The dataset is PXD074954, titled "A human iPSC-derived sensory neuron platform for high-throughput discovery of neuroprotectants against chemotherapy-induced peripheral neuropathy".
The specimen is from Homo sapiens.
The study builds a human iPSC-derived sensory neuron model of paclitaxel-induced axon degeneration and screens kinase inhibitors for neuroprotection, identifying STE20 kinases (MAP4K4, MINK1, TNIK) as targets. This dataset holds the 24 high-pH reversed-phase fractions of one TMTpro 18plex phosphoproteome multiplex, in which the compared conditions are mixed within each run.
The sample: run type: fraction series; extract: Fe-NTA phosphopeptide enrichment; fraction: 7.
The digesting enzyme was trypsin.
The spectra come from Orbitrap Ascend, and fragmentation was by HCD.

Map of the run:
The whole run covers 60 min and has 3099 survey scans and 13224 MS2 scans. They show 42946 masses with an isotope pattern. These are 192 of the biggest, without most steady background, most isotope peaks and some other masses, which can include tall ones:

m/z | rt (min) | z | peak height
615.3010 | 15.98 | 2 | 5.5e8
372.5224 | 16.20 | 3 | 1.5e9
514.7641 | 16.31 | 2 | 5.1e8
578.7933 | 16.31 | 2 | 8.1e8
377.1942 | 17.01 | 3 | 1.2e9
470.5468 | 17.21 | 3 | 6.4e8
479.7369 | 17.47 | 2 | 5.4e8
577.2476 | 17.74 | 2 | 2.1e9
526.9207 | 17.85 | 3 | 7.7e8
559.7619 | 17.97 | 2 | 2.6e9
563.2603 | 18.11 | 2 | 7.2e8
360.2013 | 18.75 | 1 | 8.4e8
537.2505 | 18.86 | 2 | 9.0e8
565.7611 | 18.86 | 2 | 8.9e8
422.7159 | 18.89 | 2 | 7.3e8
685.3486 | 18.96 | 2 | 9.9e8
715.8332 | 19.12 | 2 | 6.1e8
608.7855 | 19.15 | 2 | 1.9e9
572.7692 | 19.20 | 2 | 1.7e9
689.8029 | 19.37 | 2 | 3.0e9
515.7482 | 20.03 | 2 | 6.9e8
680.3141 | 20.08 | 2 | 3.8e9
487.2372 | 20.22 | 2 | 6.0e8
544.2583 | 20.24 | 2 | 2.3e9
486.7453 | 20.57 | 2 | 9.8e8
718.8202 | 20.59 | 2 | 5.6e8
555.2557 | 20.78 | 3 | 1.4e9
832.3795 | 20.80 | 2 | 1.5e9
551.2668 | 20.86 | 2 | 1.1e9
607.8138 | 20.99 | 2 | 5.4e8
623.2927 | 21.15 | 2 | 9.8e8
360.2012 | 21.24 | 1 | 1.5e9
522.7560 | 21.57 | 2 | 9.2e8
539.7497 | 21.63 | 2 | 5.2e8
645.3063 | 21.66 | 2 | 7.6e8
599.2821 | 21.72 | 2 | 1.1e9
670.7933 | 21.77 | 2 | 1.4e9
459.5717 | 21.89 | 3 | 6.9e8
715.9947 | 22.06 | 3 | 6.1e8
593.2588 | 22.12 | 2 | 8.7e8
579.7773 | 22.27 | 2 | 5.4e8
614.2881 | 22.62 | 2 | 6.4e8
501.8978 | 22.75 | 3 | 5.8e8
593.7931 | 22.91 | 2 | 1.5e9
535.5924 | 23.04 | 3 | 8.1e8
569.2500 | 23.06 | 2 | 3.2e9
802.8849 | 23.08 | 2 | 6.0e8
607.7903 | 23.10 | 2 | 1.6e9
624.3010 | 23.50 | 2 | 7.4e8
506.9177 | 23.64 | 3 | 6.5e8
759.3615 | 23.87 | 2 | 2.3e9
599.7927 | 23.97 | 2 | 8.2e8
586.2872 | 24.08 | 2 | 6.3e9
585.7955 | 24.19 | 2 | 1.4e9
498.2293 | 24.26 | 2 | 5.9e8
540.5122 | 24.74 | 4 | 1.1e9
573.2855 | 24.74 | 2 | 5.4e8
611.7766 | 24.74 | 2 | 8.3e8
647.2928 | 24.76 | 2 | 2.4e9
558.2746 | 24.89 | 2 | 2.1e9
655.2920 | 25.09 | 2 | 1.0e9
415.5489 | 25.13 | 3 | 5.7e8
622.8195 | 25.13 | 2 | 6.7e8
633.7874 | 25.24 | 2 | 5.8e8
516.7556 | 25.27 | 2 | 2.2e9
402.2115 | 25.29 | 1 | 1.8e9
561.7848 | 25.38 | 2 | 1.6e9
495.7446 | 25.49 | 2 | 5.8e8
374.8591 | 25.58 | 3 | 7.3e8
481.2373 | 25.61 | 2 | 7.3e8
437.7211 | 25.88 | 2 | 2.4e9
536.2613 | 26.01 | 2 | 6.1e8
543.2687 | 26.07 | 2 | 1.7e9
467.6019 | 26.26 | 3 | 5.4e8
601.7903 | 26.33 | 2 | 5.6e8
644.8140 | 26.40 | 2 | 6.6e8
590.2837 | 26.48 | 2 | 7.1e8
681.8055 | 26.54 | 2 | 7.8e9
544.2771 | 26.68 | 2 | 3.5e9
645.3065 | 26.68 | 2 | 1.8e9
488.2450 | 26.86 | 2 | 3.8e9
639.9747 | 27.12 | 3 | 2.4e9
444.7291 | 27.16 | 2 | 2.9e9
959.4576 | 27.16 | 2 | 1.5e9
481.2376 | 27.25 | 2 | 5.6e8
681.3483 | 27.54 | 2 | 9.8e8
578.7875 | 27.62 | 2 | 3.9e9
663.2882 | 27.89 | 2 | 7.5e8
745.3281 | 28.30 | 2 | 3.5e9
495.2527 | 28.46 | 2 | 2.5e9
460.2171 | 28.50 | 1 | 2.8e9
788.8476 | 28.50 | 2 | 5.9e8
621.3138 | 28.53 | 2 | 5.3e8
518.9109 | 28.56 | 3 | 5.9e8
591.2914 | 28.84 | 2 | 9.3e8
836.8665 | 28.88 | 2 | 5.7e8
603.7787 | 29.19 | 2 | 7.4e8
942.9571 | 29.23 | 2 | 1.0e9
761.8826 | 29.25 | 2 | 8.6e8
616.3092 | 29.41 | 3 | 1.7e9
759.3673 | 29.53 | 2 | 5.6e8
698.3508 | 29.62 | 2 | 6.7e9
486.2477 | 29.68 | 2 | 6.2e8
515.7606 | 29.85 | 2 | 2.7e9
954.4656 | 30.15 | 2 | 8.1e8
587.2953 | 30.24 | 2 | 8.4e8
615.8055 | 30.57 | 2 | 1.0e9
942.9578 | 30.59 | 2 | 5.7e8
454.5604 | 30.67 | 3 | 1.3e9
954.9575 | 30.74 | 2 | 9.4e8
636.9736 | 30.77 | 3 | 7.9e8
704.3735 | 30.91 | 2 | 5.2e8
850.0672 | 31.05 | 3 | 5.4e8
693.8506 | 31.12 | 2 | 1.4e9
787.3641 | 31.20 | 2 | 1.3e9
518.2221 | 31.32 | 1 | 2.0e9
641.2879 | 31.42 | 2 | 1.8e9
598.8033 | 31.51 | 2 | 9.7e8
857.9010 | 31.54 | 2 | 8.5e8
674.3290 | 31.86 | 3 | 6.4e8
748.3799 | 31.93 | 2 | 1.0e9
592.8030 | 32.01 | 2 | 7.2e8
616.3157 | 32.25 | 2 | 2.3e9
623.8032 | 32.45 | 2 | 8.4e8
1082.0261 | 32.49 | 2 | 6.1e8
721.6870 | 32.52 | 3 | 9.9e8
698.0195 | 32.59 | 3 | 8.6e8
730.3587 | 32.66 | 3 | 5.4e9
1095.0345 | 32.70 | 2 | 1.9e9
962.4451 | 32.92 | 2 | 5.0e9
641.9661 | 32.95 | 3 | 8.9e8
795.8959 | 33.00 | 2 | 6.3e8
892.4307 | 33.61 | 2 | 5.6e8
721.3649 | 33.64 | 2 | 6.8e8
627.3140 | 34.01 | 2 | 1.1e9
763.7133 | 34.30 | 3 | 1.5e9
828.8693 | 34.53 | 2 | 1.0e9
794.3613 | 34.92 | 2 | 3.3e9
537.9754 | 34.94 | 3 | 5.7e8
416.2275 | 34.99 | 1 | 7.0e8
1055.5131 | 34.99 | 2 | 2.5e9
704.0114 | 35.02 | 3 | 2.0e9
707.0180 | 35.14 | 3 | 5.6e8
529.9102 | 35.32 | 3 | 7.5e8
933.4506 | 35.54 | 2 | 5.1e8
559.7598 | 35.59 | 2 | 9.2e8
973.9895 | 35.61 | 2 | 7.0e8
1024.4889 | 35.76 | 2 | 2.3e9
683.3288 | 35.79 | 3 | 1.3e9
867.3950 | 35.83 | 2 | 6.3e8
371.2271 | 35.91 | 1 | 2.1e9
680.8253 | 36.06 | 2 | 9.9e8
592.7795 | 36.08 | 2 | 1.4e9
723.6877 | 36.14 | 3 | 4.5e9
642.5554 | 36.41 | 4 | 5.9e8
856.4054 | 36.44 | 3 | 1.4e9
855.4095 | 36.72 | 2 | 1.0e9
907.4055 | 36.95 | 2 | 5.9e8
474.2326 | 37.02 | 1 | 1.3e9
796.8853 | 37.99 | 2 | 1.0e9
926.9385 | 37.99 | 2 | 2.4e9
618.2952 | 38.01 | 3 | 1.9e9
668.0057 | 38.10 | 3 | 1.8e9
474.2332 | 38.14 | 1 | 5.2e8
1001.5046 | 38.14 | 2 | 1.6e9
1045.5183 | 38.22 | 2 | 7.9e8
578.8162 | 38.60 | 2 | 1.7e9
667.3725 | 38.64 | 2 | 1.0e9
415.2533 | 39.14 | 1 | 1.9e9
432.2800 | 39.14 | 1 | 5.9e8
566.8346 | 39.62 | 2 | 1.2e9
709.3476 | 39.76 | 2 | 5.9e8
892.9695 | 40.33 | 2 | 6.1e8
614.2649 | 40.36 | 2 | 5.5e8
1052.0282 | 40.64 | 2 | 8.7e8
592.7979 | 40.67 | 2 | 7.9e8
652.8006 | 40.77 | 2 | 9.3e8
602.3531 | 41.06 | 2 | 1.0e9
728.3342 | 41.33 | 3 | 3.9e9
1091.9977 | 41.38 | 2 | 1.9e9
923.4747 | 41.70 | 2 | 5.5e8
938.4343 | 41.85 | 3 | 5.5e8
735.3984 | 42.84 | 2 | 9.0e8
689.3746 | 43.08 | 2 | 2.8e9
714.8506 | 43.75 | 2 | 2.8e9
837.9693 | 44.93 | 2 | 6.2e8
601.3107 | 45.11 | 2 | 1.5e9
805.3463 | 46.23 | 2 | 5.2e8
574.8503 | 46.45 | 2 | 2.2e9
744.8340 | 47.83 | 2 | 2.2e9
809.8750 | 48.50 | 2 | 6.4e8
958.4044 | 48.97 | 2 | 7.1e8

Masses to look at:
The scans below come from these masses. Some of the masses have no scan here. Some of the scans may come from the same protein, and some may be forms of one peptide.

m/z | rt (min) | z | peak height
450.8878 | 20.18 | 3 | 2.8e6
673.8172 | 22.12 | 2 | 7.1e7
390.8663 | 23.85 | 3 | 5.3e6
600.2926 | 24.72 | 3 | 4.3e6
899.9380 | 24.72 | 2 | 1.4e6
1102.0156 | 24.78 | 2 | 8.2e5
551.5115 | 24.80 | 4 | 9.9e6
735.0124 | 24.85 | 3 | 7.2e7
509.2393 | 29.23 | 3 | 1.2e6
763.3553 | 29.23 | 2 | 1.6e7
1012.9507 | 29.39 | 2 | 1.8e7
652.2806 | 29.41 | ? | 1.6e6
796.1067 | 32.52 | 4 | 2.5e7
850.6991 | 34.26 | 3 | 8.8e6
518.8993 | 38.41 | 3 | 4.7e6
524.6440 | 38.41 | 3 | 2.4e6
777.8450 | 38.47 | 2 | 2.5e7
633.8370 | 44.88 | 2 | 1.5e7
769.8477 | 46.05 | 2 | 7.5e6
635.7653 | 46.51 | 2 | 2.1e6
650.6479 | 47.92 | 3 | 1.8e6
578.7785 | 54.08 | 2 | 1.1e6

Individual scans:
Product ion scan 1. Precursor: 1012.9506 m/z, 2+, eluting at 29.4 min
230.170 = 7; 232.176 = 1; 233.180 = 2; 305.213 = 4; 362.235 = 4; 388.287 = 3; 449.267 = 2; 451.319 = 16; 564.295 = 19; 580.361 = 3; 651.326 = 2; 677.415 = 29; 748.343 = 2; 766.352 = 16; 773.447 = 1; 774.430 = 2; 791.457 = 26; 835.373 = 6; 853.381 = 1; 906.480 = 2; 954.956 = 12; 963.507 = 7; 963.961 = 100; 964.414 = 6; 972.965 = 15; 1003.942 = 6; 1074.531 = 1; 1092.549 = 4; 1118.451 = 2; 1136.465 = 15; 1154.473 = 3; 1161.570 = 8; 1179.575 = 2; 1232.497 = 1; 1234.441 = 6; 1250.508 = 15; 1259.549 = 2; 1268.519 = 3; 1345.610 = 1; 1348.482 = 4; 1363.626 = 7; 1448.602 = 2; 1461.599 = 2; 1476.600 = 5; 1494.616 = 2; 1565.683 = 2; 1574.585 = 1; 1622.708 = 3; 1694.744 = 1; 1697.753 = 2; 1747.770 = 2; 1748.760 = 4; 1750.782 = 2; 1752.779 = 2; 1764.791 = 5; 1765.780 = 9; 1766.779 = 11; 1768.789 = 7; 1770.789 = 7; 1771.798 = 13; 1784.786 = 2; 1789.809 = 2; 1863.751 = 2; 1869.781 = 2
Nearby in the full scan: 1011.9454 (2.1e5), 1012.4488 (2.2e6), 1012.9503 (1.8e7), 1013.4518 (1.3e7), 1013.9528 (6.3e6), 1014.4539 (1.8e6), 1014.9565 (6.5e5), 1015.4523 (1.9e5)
Match: (tmtpro)-GSDSDS(ph)EGDNPEK(tmtpro)
Conf.: firm, 99%
Peak labels: parent-H3PO4^2+ 963.96, y3 677.42, y4 791.46, b3 564.30, b5 766.35, y1 451.32, b9-H3PO4 1136.47, b10-H3PO4 1250.51, y8-H3PO4 1161.57, y10-H3PO4 1363.63, y6 963.51, b6-H3PO4 835.37, b7-H3PO4 964.41, b9 1234.44, parent-H2O^2+ 1003.94, b12-H3PO4 1476.60, y7 1092.55, b10 1348.48, b1 362.24, tag ion 305.21, y2 580.36, b4 651.33, y8 1259.55, y4-NH3 774.43, b2 449.27, b5-H2O 748.34, y5 906.48, y10 1461.60, y12-H3PO4 1565.68, b12 1574.59, y4-H2O 773.45, y7-H2O 1074.53

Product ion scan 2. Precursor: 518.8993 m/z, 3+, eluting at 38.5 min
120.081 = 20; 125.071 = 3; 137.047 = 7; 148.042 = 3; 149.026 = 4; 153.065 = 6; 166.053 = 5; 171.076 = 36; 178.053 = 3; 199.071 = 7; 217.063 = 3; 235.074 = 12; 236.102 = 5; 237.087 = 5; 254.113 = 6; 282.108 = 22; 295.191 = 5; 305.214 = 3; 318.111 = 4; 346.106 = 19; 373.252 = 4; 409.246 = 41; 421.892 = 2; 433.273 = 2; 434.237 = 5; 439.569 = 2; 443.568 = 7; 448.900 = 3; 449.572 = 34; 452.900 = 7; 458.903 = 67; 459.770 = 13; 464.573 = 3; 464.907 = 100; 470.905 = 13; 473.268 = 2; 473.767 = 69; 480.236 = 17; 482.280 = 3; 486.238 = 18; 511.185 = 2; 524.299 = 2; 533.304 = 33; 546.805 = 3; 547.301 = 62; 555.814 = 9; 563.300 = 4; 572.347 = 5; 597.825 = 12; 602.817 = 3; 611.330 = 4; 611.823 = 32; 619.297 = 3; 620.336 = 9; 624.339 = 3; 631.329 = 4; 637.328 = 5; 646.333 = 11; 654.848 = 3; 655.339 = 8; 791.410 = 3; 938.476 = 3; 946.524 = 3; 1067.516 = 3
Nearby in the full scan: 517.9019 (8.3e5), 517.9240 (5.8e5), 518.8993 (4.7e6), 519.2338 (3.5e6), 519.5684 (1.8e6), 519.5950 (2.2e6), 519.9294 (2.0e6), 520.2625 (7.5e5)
Match: (tmtpro)-QRIDEFES(ph)M(ox)
Conf.: firm, 99%
Peak labels: b5^2+ 473.77, b6^2+ 547.30, b4^2+ 409.25, b7^2+ 611.82, imm(F) 120.08, parent-H3PO4^3+ 486.24, y2-H3PO4 235.07, b8-H3PO4^2+ 646.33, y1 166.05, b2^2+ 295.19, b2-NH3 572.35, b5 946.52, y1-H2O 148.04, tag ion 305.21, b7-H2O^2+ 602.82, y4-H3PO4 511.19, b1 433.27

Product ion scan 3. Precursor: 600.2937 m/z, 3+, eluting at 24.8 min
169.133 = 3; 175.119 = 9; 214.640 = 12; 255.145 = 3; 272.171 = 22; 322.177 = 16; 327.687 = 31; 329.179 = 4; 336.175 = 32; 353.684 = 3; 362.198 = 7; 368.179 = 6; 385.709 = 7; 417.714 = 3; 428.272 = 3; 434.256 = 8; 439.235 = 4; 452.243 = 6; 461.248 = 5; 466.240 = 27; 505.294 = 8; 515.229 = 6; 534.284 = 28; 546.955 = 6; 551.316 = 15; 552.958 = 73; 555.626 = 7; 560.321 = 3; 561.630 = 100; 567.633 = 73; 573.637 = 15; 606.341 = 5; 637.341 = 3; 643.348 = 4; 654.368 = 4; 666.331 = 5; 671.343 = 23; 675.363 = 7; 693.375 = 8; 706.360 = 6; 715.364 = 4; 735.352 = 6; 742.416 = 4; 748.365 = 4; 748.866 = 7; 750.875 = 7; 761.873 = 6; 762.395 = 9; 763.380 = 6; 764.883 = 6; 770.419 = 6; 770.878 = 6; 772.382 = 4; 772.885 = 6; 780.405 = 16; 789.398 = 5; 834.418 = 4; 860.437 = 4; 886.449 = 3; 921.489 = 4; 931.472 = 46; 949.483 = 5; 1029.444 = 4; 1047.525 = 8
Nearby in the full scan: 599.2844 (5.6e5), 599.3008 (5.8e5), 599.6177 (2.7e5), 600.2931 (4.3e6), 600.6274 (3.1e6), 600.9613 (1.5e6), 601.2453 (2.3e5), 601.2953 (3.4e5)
Match: (tmtpro)-EATSSPTS(ph)PERPR
Conf.: good, 95%
Peak labels: parent-H3PO4^3+ 567.63, y5^2+ 327.69, y2 272.17, b5 780.41, y3^2+ 214.64, b5-H2O 762.40, y1 175.12, b4 693.38, b2 505.29, b1 434.26, b8-H3PO4 1047.53, y6-H3PO4^2+ 362.20, b4-H2O 675.36, b3 606.34, y8-H3PO4^2+ 461.25, b11-H3PO4^2+ 715.36, y8-H3PO4 921.49, y5 654.37, y3 428.27, y5-NH3 637.34, y2-NH3 255.15

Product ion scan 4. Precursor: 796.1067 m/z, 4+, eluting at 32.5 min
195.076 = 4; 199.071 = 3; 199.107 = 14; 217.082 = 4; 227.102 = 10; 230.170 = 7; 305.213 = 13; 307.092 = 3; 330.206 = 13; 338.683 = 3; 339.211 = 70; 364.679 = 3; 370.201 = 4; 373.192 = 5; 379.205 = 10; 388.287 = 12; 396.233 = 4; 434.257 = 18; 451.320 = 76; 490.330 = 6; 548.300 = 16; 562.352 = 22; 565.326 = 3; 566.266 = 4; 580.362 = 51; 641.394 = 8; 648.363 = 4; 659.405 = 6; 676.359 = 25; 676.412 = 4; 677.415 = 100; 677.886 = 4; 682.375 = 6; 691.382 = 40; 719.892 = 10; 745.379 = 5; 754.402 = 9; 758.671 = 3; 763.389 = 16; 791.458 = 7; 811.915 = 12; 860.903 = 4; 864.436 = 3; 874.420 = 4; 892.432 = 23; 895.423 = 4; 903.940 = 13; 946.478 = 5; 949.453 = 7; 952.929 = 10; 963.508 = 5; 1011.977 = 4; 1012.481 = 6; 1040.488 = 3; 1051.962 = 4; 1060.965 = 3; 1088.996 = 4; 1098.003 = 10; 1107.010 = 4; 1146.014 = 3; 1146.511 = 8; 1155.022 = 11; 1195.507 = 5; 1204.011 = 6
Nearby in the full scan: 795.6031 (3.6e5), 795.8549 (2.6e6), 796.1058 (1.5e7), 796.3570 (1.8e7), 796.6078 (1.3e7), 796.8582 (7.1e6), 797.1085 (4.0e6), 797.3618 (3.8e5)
Compared with scan 1, the neutral mass is about 1156.51 Da heavier. Recurring here: scan 1's y1, y2, y3, y4 and y6.
Match: (tmtpro)-ENQSEGK(tmtpro)GS(ph)DS(ph)DSEGDNPEK(tmtpro)
Conf.: fair, 80%
Competing matches: (tmtpro)-ENQSEGK(tmtpro)GS(ph)DSDS(ph)EGDNPEK(tmtpro) - speculative, 20%
The peaks do not settle the modification site.
Peak labels (top candidate): y3 677.42, y1 451.32, y3^2+ 339.21, y2 580.36, b7^2+ 691.38, b3 676.36, b5 892.43, y2-H2O 562.35, b1 434.26, b2 548.30, b4 763.39, internal-PE-CO 199.11, tag ion 305.21, y3-H2O^2+ 330.21, b10-H3PO4^2+ 811.92, internal-PE 227.10, b8^2+ 719.89, b12-H3PO4^2+ 952.93, b9-H3PO4^2+ 754.40, y4 791.46, b6 949.45, y3-H2O 659.41, internal-GK(tmtpro) 490.33, b17-H3PO4^2+ 1204.01, b7-H2O^2+ 682.38, y6 963.51, b4-H2O 745.38, y6-NH3 946.48, b5-H2O 874.42, a3 648.36, y4^2+ 396.23, b10^2+ 860.90, internal-SE 217.08, b11-H3PO4^2+ 895.42, a5 864.44, b14-H3PO4^2+ 1060.97, internal-SE-H2O 199.07

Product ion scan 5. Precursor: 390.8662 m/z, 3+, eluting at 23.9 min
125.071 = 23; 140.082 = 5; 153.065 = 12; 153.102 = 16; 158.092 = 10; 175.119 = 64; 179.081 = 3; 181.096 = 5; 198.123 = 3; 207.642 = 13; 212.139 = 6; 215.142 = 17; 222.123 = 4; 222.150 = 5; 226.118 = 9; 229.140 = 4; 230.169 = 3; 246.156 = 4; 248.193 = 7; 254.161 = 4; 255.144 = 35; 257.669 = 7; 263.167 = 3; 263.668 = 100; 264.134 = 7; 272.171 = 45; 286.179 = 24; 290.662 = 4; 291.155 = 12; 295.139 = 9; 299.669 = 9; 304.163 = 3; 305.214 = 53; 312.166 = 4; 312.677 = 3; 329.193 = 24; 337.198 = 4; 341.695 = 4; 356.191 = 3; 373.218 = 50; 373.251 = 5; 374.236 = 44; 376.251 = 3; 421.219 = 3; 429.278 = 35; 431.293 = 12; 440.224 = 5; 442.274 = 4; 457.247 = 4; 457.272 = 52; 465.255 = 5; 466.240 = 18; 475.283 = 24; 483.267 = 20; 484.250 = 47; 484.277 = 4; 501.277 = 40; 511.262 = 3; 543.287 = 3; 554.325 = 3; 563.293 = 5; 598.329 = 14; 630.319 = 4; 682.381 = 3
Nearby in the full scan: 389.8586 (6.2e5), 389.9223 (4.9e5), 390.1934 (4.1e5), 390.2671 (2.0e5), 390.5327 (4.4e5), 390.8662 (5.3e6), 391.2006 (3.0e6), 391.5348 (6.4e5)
Match: (tmtpro)-S(ph)TPQTPR
Conf.: fair, 80%
Competing matches: (tmtpro)-ST(ph)PQTPR - speculative, 20%
The peaks do not settle the modification site.
Peak labels (top candidate): y1 175.12, tag ion 305.21, y3 373.22, y4-NH3 484.25, y2 272.17, y4 501.28, y2-NH3 255.14, b2-H3PO4 475.28, y4-H2O 483.27, y5 598.33, y5-NH3^2+ 291.16, y1-NH3 158.09, y5^2+ 299.67, y2-H2O 254.16, y5-H2O^2+ 290.66, y3-NH3 356.19

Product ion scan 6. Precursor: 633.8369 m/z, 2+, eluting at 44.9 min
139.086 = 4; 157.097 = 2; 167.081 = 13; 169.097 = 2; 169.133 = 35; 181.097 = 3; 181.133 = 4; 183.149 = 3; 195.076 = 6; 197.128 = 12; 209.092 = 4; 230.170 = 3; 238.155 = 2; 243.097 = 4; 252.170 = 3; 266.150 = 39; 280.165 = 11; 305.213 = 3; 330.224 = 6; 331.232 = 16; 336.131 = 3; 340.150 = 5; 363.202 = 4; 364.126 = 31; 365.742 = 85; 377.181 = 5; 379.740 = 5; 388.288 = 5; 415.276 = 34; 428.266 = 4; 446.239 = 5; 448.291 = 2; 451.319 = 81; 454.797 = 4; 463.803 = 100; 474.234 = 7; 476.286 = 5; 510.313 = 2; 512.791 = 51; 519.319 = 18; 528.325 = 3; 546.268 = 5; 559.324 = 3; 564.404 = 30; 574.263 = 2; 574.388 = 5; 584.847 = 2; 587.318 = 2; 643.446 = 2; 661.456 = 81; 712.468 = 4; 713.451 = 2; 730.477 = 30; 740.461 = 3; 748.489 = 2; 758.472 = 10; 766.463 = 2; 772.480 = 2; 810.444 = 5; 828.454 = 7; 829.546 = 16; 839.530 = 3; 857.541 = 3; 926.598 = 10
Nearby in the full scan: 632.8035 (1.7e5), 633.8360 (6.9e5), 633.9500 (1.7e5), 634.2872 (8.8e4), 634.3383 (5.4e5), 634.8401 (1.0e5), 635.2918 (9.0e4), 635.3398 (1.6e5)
Match: (ac)-AEPVS(ph)PLK(tmtpro)
Conf.: firm, 99%
Peak labels: y6-H3PO4^2+ 463.80, y4-H3PO4^2+ 365.74, y3 661.46, y1 451.32, y6^2+ 512.79, internal-PV-CO 169.13, y5-H3PO4^2+ 415.28, internal-PVS(ph) 364.13, y2 564.40, y4-H3PO4 730.48, y5-H3PO4 829.55, internal-PV 197.13, y6-H3PO4 926.60, y4 828.45, b3 340.15, y4-H2O 810.44, b2 243.10, y7-H3PO4^2+ 528.33, tag ion 305.21, parent-H3PO4^2+ 584.85, internal-PVS(ph)PL 574.26, y3-H2O 643.45

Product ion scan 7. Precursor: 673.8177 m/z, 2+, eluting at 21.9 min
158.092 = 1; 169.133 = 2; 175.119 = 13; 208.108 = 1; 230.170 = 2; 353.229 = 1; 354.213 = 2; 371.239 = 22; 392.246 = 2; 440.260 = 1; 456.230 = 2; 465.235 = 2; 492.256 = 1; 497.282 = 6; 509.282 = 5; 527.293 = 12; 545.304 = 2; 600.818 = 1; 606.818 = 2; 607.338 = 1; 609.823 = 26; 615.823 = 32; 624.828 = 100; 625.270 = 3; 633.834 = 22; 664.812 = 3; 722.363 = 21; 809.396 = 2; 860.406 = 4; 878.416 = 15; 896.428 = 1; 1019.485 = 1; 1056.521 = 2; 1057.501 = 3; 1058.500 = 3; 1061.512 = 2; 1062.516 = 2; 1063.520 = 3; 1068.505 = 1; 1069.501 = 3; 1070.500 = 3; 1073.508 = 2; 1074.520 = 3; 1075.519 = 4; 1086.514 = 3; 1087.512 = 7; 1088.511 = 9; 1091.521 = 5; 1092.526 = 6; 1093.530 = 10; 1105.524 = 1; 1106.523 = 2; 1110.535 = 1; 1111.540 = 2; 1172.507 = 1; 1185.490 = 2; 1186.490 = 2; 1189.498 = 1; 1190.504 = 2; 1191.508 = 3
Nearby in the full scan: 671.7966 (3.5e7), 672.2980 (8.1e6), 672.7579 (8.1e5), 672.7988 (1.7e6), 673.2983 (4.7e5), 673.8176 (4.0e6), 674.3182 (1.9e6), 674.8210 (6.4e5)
Match: (tmtpro)-SSQDSS(ph)PVR
Conf.: firm, 98%
Peak labels: parent-H3PO4^2+ 624.83, y3 371.24, b4 722.36, b6-H3PO4 878.42, y1 175.12, y5-H3PO4 527.29, parent-H2O^2+ 664.81, y5 625.27, b1 392.25, y3-NH3 354.21, b5 809.40, b3 607.34, y1-NH3 158.09, b8 1172.51, y4-H3PO4 440.26, y3-H2O 353.23

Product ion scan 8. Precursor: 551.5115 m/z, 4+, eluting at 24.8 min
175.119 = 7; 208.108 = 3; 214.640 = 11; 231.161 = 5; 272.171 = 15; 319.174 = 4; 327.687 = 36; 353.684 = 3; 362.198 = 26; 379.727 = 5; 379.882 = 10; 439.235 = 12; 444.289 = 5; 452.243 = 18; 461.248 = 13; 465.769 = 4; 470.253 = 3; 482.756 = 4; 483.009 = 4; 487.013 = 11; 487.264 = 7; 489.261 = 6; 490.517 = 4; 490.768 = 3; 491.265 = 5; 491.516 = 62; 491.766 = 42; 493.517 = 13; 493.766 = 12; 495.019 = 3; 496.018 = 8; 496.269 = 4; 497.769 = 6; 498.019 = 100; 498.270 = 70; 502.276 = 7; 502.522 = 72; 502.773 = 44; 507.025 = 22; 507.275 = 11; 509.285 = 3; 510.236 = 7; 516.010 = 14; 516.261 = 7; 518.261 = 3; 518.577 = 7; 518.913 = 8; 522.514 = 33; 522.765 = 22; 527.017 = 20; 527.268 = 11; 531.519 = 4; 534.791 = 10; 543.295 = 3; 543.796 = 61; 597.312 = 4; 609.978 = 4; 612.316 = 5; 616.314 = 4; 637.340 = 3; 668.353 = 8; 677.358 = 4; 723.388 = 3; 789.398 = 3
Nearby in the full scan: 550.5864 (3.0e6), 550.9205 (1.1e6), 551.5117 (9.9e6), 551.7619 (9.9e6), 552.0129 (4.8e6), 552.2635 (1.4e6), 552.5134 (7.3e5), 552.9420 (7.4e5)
Compared with scan 3, this peptide measures about 404.16 Da heavier. The peaks in common include that scan's y1, y2, y3^2+ and y5^2+.
Match: (tmtpro)-RPAEATSS(ph)PTS(ph)PERPR
Conf.: good, 95%
Peak labels: b8-H3PO4^2+ 543.80, y5^2+ 327.69, y6-H3PO4^2+ 362.20, parent-H3PO4^4+ 527.02, y2 272.17, y8-H3PO4^2+ 461.25, y3^2+ 214.64, parent-H3PO4^4+ M+1 527.27, y1 175.12, y8^2+ 510.24, b1^2+ 231.16, b4^2+ 379.73, y5-NH3^2+ 319.17, b6^2+ 465.77, b7^2+ 509.29, y6-H3PO4 723.39, y5-NH3 637.34

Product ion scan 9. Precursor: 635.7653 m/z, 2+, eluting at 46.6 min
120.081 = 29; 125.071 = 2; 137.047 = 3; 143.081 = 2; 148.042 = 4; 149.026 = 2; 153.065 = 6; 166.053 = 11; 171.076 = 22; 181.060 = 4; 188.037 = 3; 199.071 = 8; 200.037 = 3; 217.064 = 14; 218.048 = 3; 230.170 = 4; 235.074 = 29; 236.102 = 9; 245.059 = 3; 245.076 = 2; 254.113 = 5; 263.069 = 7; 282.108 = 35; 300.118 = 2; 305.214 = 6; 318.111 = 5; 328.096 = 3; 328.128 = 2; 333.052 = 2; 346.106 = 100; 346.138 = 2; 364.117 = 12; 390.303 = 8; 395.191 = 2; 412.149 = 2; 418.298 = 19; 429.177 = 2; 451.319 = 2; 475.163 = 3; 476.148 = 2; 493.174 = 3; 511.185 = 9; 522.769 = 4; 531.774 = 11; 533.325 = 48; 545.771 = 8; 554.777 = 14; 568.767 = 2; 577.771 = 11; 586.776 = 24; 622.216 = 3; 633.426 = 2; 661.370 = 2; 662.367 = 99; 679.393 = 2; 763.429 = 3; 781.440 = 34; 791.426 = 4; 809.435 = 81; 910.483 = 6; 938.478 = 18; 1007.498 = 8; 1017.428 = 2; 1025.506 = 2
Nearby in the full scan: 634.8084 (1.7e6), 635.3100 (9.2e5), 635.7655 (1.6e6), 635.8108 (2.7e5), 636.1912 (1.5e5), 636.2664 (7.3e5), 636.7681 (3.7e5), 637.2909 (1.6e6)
Match: (tmtpro)-IDEFES(ph)M(ox)
Conf.: firm, 99%
Peak labels: b3 662.37, b4 809.44, b2 533.33, a4 781.44, imm(F) 120.08, y2-H3PO4 235.07, parent-H3PO4^2+ 586.78, b1 418.30, b5 938.48, y3-H3PO4 364.12, y1 166.05, y4-H3PO4 511.19, a1 390.30, b6-H3PO4 1007.50, a5 910.48, tag ion 305.21, y1-H2O 148.04, b4-H2O 791.43, y2 333.05, internal-DE 245.08

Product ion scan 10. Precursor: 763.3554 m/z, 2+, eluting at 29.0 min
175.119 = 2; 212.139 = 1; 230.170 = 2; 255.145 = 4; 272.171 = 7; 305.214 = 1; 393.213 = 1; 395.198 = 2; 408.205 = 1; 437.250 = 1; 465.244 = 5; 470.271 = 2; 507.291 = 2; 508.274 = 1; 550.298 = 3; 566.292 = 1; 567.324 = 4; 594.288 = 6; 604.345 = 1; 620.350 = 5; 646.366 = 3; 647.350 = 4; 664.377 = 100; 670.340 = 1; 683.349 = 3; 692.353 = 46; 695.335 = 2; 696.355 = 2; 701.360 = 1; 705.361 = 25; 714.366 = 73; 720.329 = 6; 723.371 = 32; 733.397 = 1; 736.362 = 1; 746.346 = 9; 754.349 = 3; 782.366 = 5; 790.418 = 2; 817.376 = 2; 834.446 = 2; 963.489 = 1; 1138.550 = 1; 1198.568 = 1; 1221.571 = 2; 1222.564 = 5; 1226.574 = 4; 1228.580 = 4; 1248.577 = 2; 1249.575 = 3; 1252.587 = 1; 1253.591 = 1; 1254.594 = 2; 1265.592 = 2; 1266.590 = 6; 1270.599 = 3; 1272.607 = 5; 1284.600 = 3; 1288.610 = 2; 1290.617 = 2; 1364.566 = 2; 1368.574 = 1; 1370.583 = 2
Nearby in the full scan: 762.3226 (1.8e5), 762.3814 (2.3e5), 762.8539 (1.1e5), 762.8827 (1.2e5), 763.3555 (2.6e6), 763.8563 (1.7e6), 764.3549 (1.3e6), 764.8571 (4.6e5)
Match: (tmtpro)-C(cam)ETS(ph)PPPTPR
Conf.: firm, 99%
Peak labels: y6 664.38, parent-H3PO4^2+ 714.37, y2 272.17, b2 594.29, b1 465.24, y5 567.32, y2-NH3 255.15, y6-NH3 647.35, y6-H2O 646.37, parent-H2O^2+ 754.35, y5-NH3 550.30, y1 175.12, y4 470.27, y8-H3PO4 834.45, b3 695.34, y9-H3PO4 963.49, tag ion 305.21, y7-H3PO4 733.40, a1 437.25, a2 566.29, internal-PPPT 393.21

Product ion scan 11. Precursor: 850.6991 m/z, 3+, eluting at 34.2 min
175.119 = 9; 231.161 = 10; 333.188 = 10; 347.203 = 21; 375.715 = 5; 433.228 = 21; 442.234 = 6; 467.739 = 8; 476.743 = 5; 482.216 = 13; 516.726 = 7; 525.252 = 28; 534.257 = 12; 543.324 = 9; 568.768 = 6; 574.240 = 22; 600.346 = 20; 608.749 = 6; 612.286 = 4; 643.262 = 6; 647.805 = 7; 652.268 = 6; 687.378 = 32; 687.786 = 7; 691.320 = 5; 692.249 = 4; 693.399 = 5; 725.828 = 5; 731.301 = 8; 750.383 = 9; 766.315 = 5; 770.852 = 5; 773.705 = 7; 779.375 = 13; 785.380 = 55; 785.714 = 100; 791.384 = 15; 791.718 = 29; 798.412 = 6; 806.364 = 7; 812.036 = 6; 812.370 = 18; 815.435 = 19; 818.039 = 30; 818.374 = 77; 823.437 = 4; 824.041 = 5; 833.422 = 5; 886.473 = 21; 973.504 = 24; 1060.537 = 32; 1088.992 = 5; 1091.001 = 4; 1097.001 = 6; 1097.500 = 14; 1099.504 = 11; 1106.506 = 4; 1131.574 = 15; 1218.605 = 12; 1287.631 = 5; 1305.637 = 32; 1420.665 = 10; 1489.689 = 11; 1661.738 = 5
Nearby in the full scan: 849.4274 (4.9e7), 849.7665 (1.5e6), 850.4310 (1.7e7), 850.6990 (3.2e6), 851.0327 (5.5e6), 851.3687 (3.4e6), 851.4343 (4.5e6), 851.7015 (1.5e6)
Match: (tmtpro)-RYS(ph)GDS(ph)DSSASSAQSGPLGTR
Conf.: firm, 98%
Peak labels: parent-H3PO4^3+ M+1 818.37, y7 687.38, y14 1305.64, y11 1060.54, parent-H3PO4^3+ 818.04, y10 973.50, b7-H3PO4^2+ 574.24, b3-H3PO4^2+ 347.20, b5-H3PO4^2+ 433.23, y9 886.47, y6 600.35, y8 815.44, y12 1131.57, b5^2+ 482.22, y13 1218.61, y16-H3PO4 1489.69, y15 1420.67, y3 333.19, b1^2+ 231.16, y1 175.12, y5 543.32, b6-H3PO4^2+ 516.73, y8-NH3 798.41, b4-H3PO4^2+ 375.72, y14-H2O 1287.63, b3-H3PO4 693.40, y18-H3PO4 1661.74

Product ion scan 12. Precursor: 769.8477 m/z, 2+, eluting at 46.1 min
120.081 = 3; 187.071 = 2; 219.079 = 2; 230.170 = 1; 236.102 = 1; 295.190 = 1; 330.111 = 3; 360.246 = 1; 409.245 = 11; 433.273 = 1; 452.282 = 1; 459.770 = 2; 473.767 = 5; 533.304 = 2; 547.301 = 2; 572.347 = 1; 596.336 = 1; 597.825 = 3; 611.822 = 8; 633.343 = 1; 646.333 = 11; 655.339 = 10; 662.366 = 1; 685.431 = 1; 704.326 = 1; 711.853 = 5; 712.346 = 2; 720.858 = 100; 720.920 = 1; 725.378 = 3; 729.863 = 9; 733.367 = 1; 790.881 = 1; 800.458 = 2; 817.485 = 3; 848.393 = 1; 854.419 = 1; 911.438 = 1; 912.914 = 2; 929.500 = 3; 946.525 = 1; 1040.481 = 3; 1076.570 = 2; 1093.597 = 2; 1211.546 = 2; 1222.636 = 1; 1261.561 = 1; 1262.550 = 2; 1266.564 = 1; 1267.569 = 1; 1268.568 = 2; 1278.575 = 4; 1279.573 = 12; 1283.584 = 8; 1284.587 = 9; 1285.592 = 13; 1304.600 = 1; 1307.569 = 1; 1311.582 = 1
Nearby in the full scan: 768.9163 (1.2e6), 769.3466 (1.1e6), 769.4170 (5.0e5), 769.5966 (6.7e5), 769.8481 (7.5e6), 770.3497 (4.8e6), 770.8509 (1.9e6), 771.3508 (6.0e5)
Relative to scan 2, the neutral mass is about 16.00 Da lighter. The peaks in common include that scan's b1, b4^2+, b5, b5^2+, b6^2+ and b7^2+.
Match: (tmtpro)-QRIDEFES(ph)M
Conf.: firm, 99%
Peak labels: parent-H3PO4^2+ 720.86, b4^2+ 409.25, b8-H3PO4^2+ 646.33, b7^2+ 611.82, b5^2+ 473.77, b5-NH3 929.50, b4 817.49, imm(F) 120.08, b6^2+ 547.30, y2-H3PO4 219.08, b4-NH3 800.46, b6-NH3 1076.57, b6 1093.60, b5 946.53, b3-NH3 685.43, b2-NH3 572.35, b1 433.27, b7 1222.64

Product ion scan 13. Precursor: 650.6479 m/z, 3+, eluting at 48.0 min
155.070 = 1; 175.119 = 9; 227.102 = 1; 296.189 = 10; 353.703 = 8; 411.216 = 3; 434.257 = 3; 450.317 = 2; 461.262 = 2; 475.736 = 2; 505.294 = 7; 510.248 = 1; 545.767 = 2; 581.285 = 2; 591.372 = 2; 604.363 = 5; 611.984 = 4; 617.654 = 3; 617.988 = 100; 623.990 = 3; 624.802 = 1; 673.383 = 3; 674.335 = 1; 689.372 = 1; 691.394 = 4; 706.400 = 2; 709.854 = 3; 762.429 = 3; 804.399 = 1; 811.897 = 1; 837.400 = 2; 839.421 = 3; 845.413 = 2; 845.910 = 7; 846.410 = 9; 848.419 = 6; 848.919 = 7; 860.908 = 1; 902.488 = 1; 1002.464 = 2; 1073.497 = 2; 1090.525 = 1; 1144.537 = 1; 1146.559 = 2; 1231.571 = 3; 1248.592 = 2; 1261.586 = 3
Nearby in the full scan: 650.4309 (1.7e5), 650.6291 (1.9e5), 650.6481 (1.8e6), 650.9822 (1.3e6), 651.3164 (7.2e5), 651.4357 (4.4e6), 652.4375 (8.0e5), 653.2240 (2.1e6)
Match: (tmtpro)-EAVSAAS(ph)EDDIFRR
Conf.: firm, 99%
Peak labels: parent-H3PO4^3+ 617.99, y4^2+ 296.19, y1 175.12, y5^2+ 353.70, b2 505.29, b3 604.36, b4 691.39, b13-H3PO4^2+ 839.42, y13-H3PO4^2+ 709.85, y6^2+ 411.22, b1 434.26, b4-H2O 673.38, b10-H3PO4 1261.59, b5 762.43, b9-H3PO4 1146.56, y5 706.40, y7^2+ 475.74, y10-H3PO4^2+ 581.29, y4 591.37, y3-NH3 461.26, y9-H3PO4^2+ 545.77, y11-H3PO4 1248.59, y11-H3PO4^2+ 624.80, y5-NH3 689.37, y12-H3PO4^2+ 674.34, y9-H3PO4 1090.53, y8-H3PO4^2+ 510.25, y6-NH3 804.40, b7-H3PO4 902.49

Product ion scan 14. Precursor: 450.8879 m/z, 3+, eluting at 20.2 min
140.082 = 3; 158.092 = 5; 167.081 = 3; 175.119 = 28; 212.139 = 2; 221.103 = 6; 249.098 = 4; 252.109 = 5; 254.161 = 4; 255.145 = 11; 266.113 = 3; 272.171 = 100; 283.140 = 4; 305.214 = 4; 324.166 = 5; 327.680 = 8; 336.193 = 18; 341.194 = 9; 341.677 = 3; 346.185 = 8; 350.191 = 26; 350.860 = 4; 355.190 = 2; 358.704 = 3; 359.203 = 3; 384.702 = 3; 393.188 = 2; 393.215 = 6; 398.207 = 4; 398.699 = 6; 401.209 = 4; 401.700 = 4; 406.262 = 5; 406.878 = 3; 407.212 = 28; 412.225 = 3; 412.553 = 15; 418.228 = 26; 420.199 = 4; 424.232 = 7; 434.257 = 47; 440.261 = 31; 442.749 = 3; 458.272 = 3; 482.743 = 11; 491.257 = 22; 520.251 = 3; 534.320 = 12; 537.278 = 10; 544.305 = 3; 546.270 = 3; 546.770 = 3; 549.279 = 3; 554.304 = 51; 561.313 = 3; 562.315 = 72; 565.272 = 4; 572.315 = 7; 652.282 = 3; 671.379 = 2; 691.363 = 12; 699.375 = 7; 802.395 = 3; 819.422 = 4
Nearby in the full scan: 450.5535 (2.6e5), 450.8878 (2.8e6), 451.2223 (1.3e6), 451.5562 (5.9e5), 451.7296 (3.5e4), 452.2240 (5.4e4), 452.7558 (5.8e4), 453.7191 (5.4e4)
Match: (tmtpro)-EQHNVS(ph)PR
Conf.: firm, 99%
Peak labels: y2 272.17, b2 562.32, y5-H3PO4 554.30, b1 434.26, y4-H3PO4 440.26, y1 175.12, b4^2+ 407.21, parent-H3PO4^3+ 418.23, b3^2+ 350.19, b6-H3PO4^2+ 491.26, y6-H3PO4 691.36, a2 534.32, y2-NH3 255.15, y3-H3PO4 341.19, y6-H3PO4^2+ 346.19, b3 699.38, b4-NH3^2+ 398.70, a1 406.26, internal-HN 252.11, y1-NH3 158.09, y7-H3PO4 819.42, y2-H2O 254.16, tag ion 305.21, b4-H2O^2+ 398.21, b3-NH3^2+ 341.68, b2-H2O 544.31, y5 652.28, a3 671.38

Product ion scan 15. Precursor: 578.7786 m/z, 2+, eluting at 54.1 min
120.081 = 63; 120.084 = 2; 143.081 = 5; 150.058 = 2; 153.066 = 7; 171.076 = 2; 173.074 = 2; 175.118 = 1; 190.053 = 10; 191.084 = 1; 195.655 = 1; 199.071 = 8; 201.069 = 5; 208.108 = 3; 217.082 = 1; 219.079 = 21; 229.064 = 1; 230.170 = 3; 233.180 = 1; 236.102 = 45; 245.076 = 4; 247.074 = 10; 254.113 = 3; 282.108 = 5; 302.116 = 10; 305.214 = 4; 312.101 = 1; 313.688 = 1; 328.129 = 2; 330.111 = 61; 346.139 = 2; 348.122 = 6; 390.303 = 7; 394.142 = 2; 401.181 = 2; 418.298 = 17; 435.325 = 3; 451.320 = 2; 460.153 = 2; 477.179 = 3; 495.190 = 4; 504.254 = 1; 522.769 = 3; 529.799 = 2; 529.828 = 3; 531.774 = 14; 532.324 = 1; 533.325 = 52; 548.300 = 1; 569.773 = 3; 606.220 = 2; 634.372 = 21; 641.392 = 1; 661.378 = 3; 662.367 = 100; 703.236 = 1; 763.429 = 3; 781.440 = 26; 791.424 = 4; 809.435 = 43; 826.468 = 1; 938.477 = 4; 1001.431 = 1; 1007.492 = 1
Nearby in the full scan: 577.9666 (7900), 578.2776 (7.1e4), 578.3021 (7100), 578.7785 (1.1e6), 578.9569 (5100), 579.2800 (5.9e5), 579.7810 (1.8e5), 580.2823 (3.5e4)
Relative to scan 9, this peptide measures about 113.97 Da lighter. Recurring here: that scan's b1, b2, b3, b4 and b5. Moved by the same mass: scan 9's y2 to 219.08.
Match: (tmtpro)-IDEFES(-h2o)M
Conf.: good, 90%
Peak labels: b3 662.37, imm(F) 120.08, y3-H2O 330.11, b2 533.33, b4 809.44, a4 781.44, a3 634.37, y2 219.08, b1 418.30, internal-ES(-h2o) 199.07, a1 390.30, y3 348.12, y2-H2O 201.07, internal-DE 245.08, b5 938.48, b4-H2O 791.42, tag ion 305.21, y4 495.19, y4-H2O 477.18, parent-H2O^2+ 569.77, y5-H2O 606.22, internal-FES(-h2o)-H2O 328.13, internal-ES(-h2o)-CO 171.08, internal-FES(-h2o) 346.14, y1 150.06, internal-DE-CO 217.08, b6 1007.49

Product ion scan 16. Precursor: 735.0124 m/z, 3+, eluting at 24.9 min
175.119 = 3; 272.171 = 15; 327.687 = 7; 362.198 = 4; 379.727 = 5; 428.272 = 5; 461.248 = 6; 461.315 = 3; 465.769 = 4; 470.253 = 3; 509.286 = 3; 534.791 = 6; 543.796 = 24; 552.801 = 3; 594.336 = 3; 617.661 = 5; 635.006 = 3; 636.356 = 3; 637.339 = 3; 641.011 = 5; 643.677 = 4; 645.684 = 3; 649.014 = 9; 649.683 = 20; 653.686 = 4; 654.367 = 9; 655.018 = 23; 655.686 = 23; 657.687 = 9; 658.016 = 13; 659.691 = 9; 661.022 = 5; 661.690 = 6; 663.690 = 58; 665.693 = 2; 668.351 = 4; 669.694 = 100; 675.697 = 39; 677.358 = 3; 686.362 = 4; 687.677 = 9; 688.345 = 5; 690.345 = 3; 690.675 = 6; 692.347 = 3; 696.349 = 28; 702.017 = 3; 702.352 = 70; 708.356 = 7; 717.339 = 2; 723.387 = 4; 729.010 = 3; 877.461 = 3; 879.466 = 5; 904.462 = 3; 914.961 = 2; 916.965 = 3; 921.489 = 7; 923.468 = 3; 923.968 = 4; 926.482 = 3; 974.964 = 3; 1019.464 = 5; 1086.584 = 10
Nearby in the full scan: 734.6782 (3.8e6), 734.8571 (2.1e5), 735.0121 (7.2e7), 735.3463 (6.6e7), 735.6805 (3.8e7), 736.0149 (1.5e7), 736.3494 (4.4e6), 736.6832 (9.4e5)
Same neutral mass as scan 8, in a different charge state and at about the same time. Shared peaks include that scan's b4^2+, b6^2+, b7^2+, y1, y2 and y5^2+.
Match: (tmtpro)-RPAEATSS(ph)PTS(ph)PERPR
Conf.: firm, 98%
Peak labels: parent-H3PO4^3+ 702.35, b8-H3PO4^2+ 543.80, y2 272.17, b8-H3PO4 1086.58, y5 654.37, y8-H3PO4 921.49, y5^2+ 327.69, y8-H3PO4^2+ 461.25, b4^2+ 379.73, y3 428.27, y8 1019.46, y6-H3PO4^2+ 362.20, y6-H3PO4 723.39, b6^2+ 465.77, y1 175.12, b1 461.32, y5-NH3 637.34, b7^2+ 509.29, parent-H2O^3+ 729.01, y5-H2O 636.36

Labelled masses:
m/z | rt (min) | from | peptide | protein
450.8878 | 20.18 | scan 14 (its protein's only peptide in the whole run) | (tmtpro)-EQHNVS(ph)PR | SLC26A2 (rests on one peptide)
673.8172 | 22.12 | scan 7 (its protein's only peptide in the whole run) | (tmtpro)-SSQDSS(ph)PVR | KAT7 (rests on one peptide)
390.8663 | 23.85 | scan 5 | (tmtpro)-S(ph)TPQTPR (site uncertain) | GAS2L1
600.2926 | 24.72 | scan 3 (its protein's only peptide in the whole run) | (tmtpro)-EATSSPTS(ph)PERPR | MMTAG2 (rests on one peptide)
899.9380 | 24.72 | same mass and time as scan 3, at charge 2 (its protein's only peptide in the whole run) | (tmtpro)-EATSSPTS(ph)PERPR | MMTAG2 (rests on one peptide)
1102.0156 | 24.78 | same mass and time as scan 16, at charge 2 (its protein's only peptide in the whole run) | (tmtpro)-RPAEATSS(ph)PTS(ph)PERPR | MMTAG2 (rests on one peptide)
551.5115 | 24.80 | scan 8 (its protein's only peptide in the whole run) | (tmtpro)-RPAEATSS(ph)PTS(ph)PERPR | MMTAG2 (rests on one peptide)
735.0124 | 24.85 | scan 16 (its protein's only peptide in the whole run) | (tmtpro)-RPAEATSS(ph)PTS(ph)PERPR | MMTAG2 (rests on one peptide)
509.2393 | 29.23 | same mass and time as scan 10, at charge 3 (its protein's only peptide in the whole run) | (tmtpro)-C(cam)ETS(ph)PPPTPR | PPFIA2 (rests on one peptide)
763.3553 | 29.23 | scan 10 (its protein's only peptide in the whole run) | (tmtpro)-C(cam)ETS(ph)PPPTPR | PPFIA2 (rests on one peptide)
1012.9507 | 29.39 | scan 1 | (tmtpro)-GSDSDS(ph)EGDNPEK(tmtpro) | VPS4A
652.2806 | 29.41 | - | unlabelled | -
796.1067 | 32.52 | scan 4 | (tmtpro)-ENQSEGK(tmtpro)GS(ph)DS(ph)DSEGDNPEK(tmtpro) (site uncertain) | VPS4A
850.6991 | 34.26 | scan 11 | (tmtpro)-RYS(ph)GDS(ph)DSSASSAQSGPLGTR | GAS2L1
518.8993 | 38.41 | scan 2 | (tmtpro)-QRIDEFES(ph)M(ox) | MSN (or a close relative)
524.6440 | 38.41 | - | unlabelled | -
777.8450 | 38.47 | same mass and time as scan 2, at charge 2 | (tmtpro)-QRIDEFES(ph)M(ox) | MSN (or a close relative)
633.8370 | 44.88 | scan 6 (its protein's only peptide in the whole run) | (ac)-AEPVS(ph)PLK(tmtpro) | MFN1 (rests on one peptide)
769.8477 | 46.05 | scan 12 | (tmtpro)-QRIDEFES(ph)M | MSN (or a close relative)
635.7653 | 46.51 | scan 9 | (tmtpro)-IDEFES(ph)M(ox) | MSN (or a close relative)
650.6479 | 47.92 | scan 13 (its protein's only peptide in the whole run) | (tmtpro)-EAVSAAS(ph)EDDIFRR | CACNA1C (rests on one peptide)
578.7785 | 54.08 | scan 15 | (tmtpro)-IDEFES(-h2o)M | MSN (or a close relative)

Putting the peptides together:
- Scans 1 and 4: 2 peptides of Vacuolar protein sorting-associated protein 4A (VPS4A, Q9UN37). These scans cover residues 87-106 of its 437 residues.
- Scans 2, 9, 12 and 15: 2 peptides of Moesin (MSN, P26038). These scans cover residues 569-577 of its 577 residues. Each could also come from a close relative.
- Scans 3, 8 and 16: 2 peptides of Multiple myeloma tumor-associated protein 2 (MMTAG2, Q9BU76). These scans cover residues 210-225 of its 263 residues.
- Scans 5 and 11: 2 peptides of GAS2-like protein 1 (GAS2L1, Q99501). These scans cover residues 350-370 and 470-476 of its 681 residues.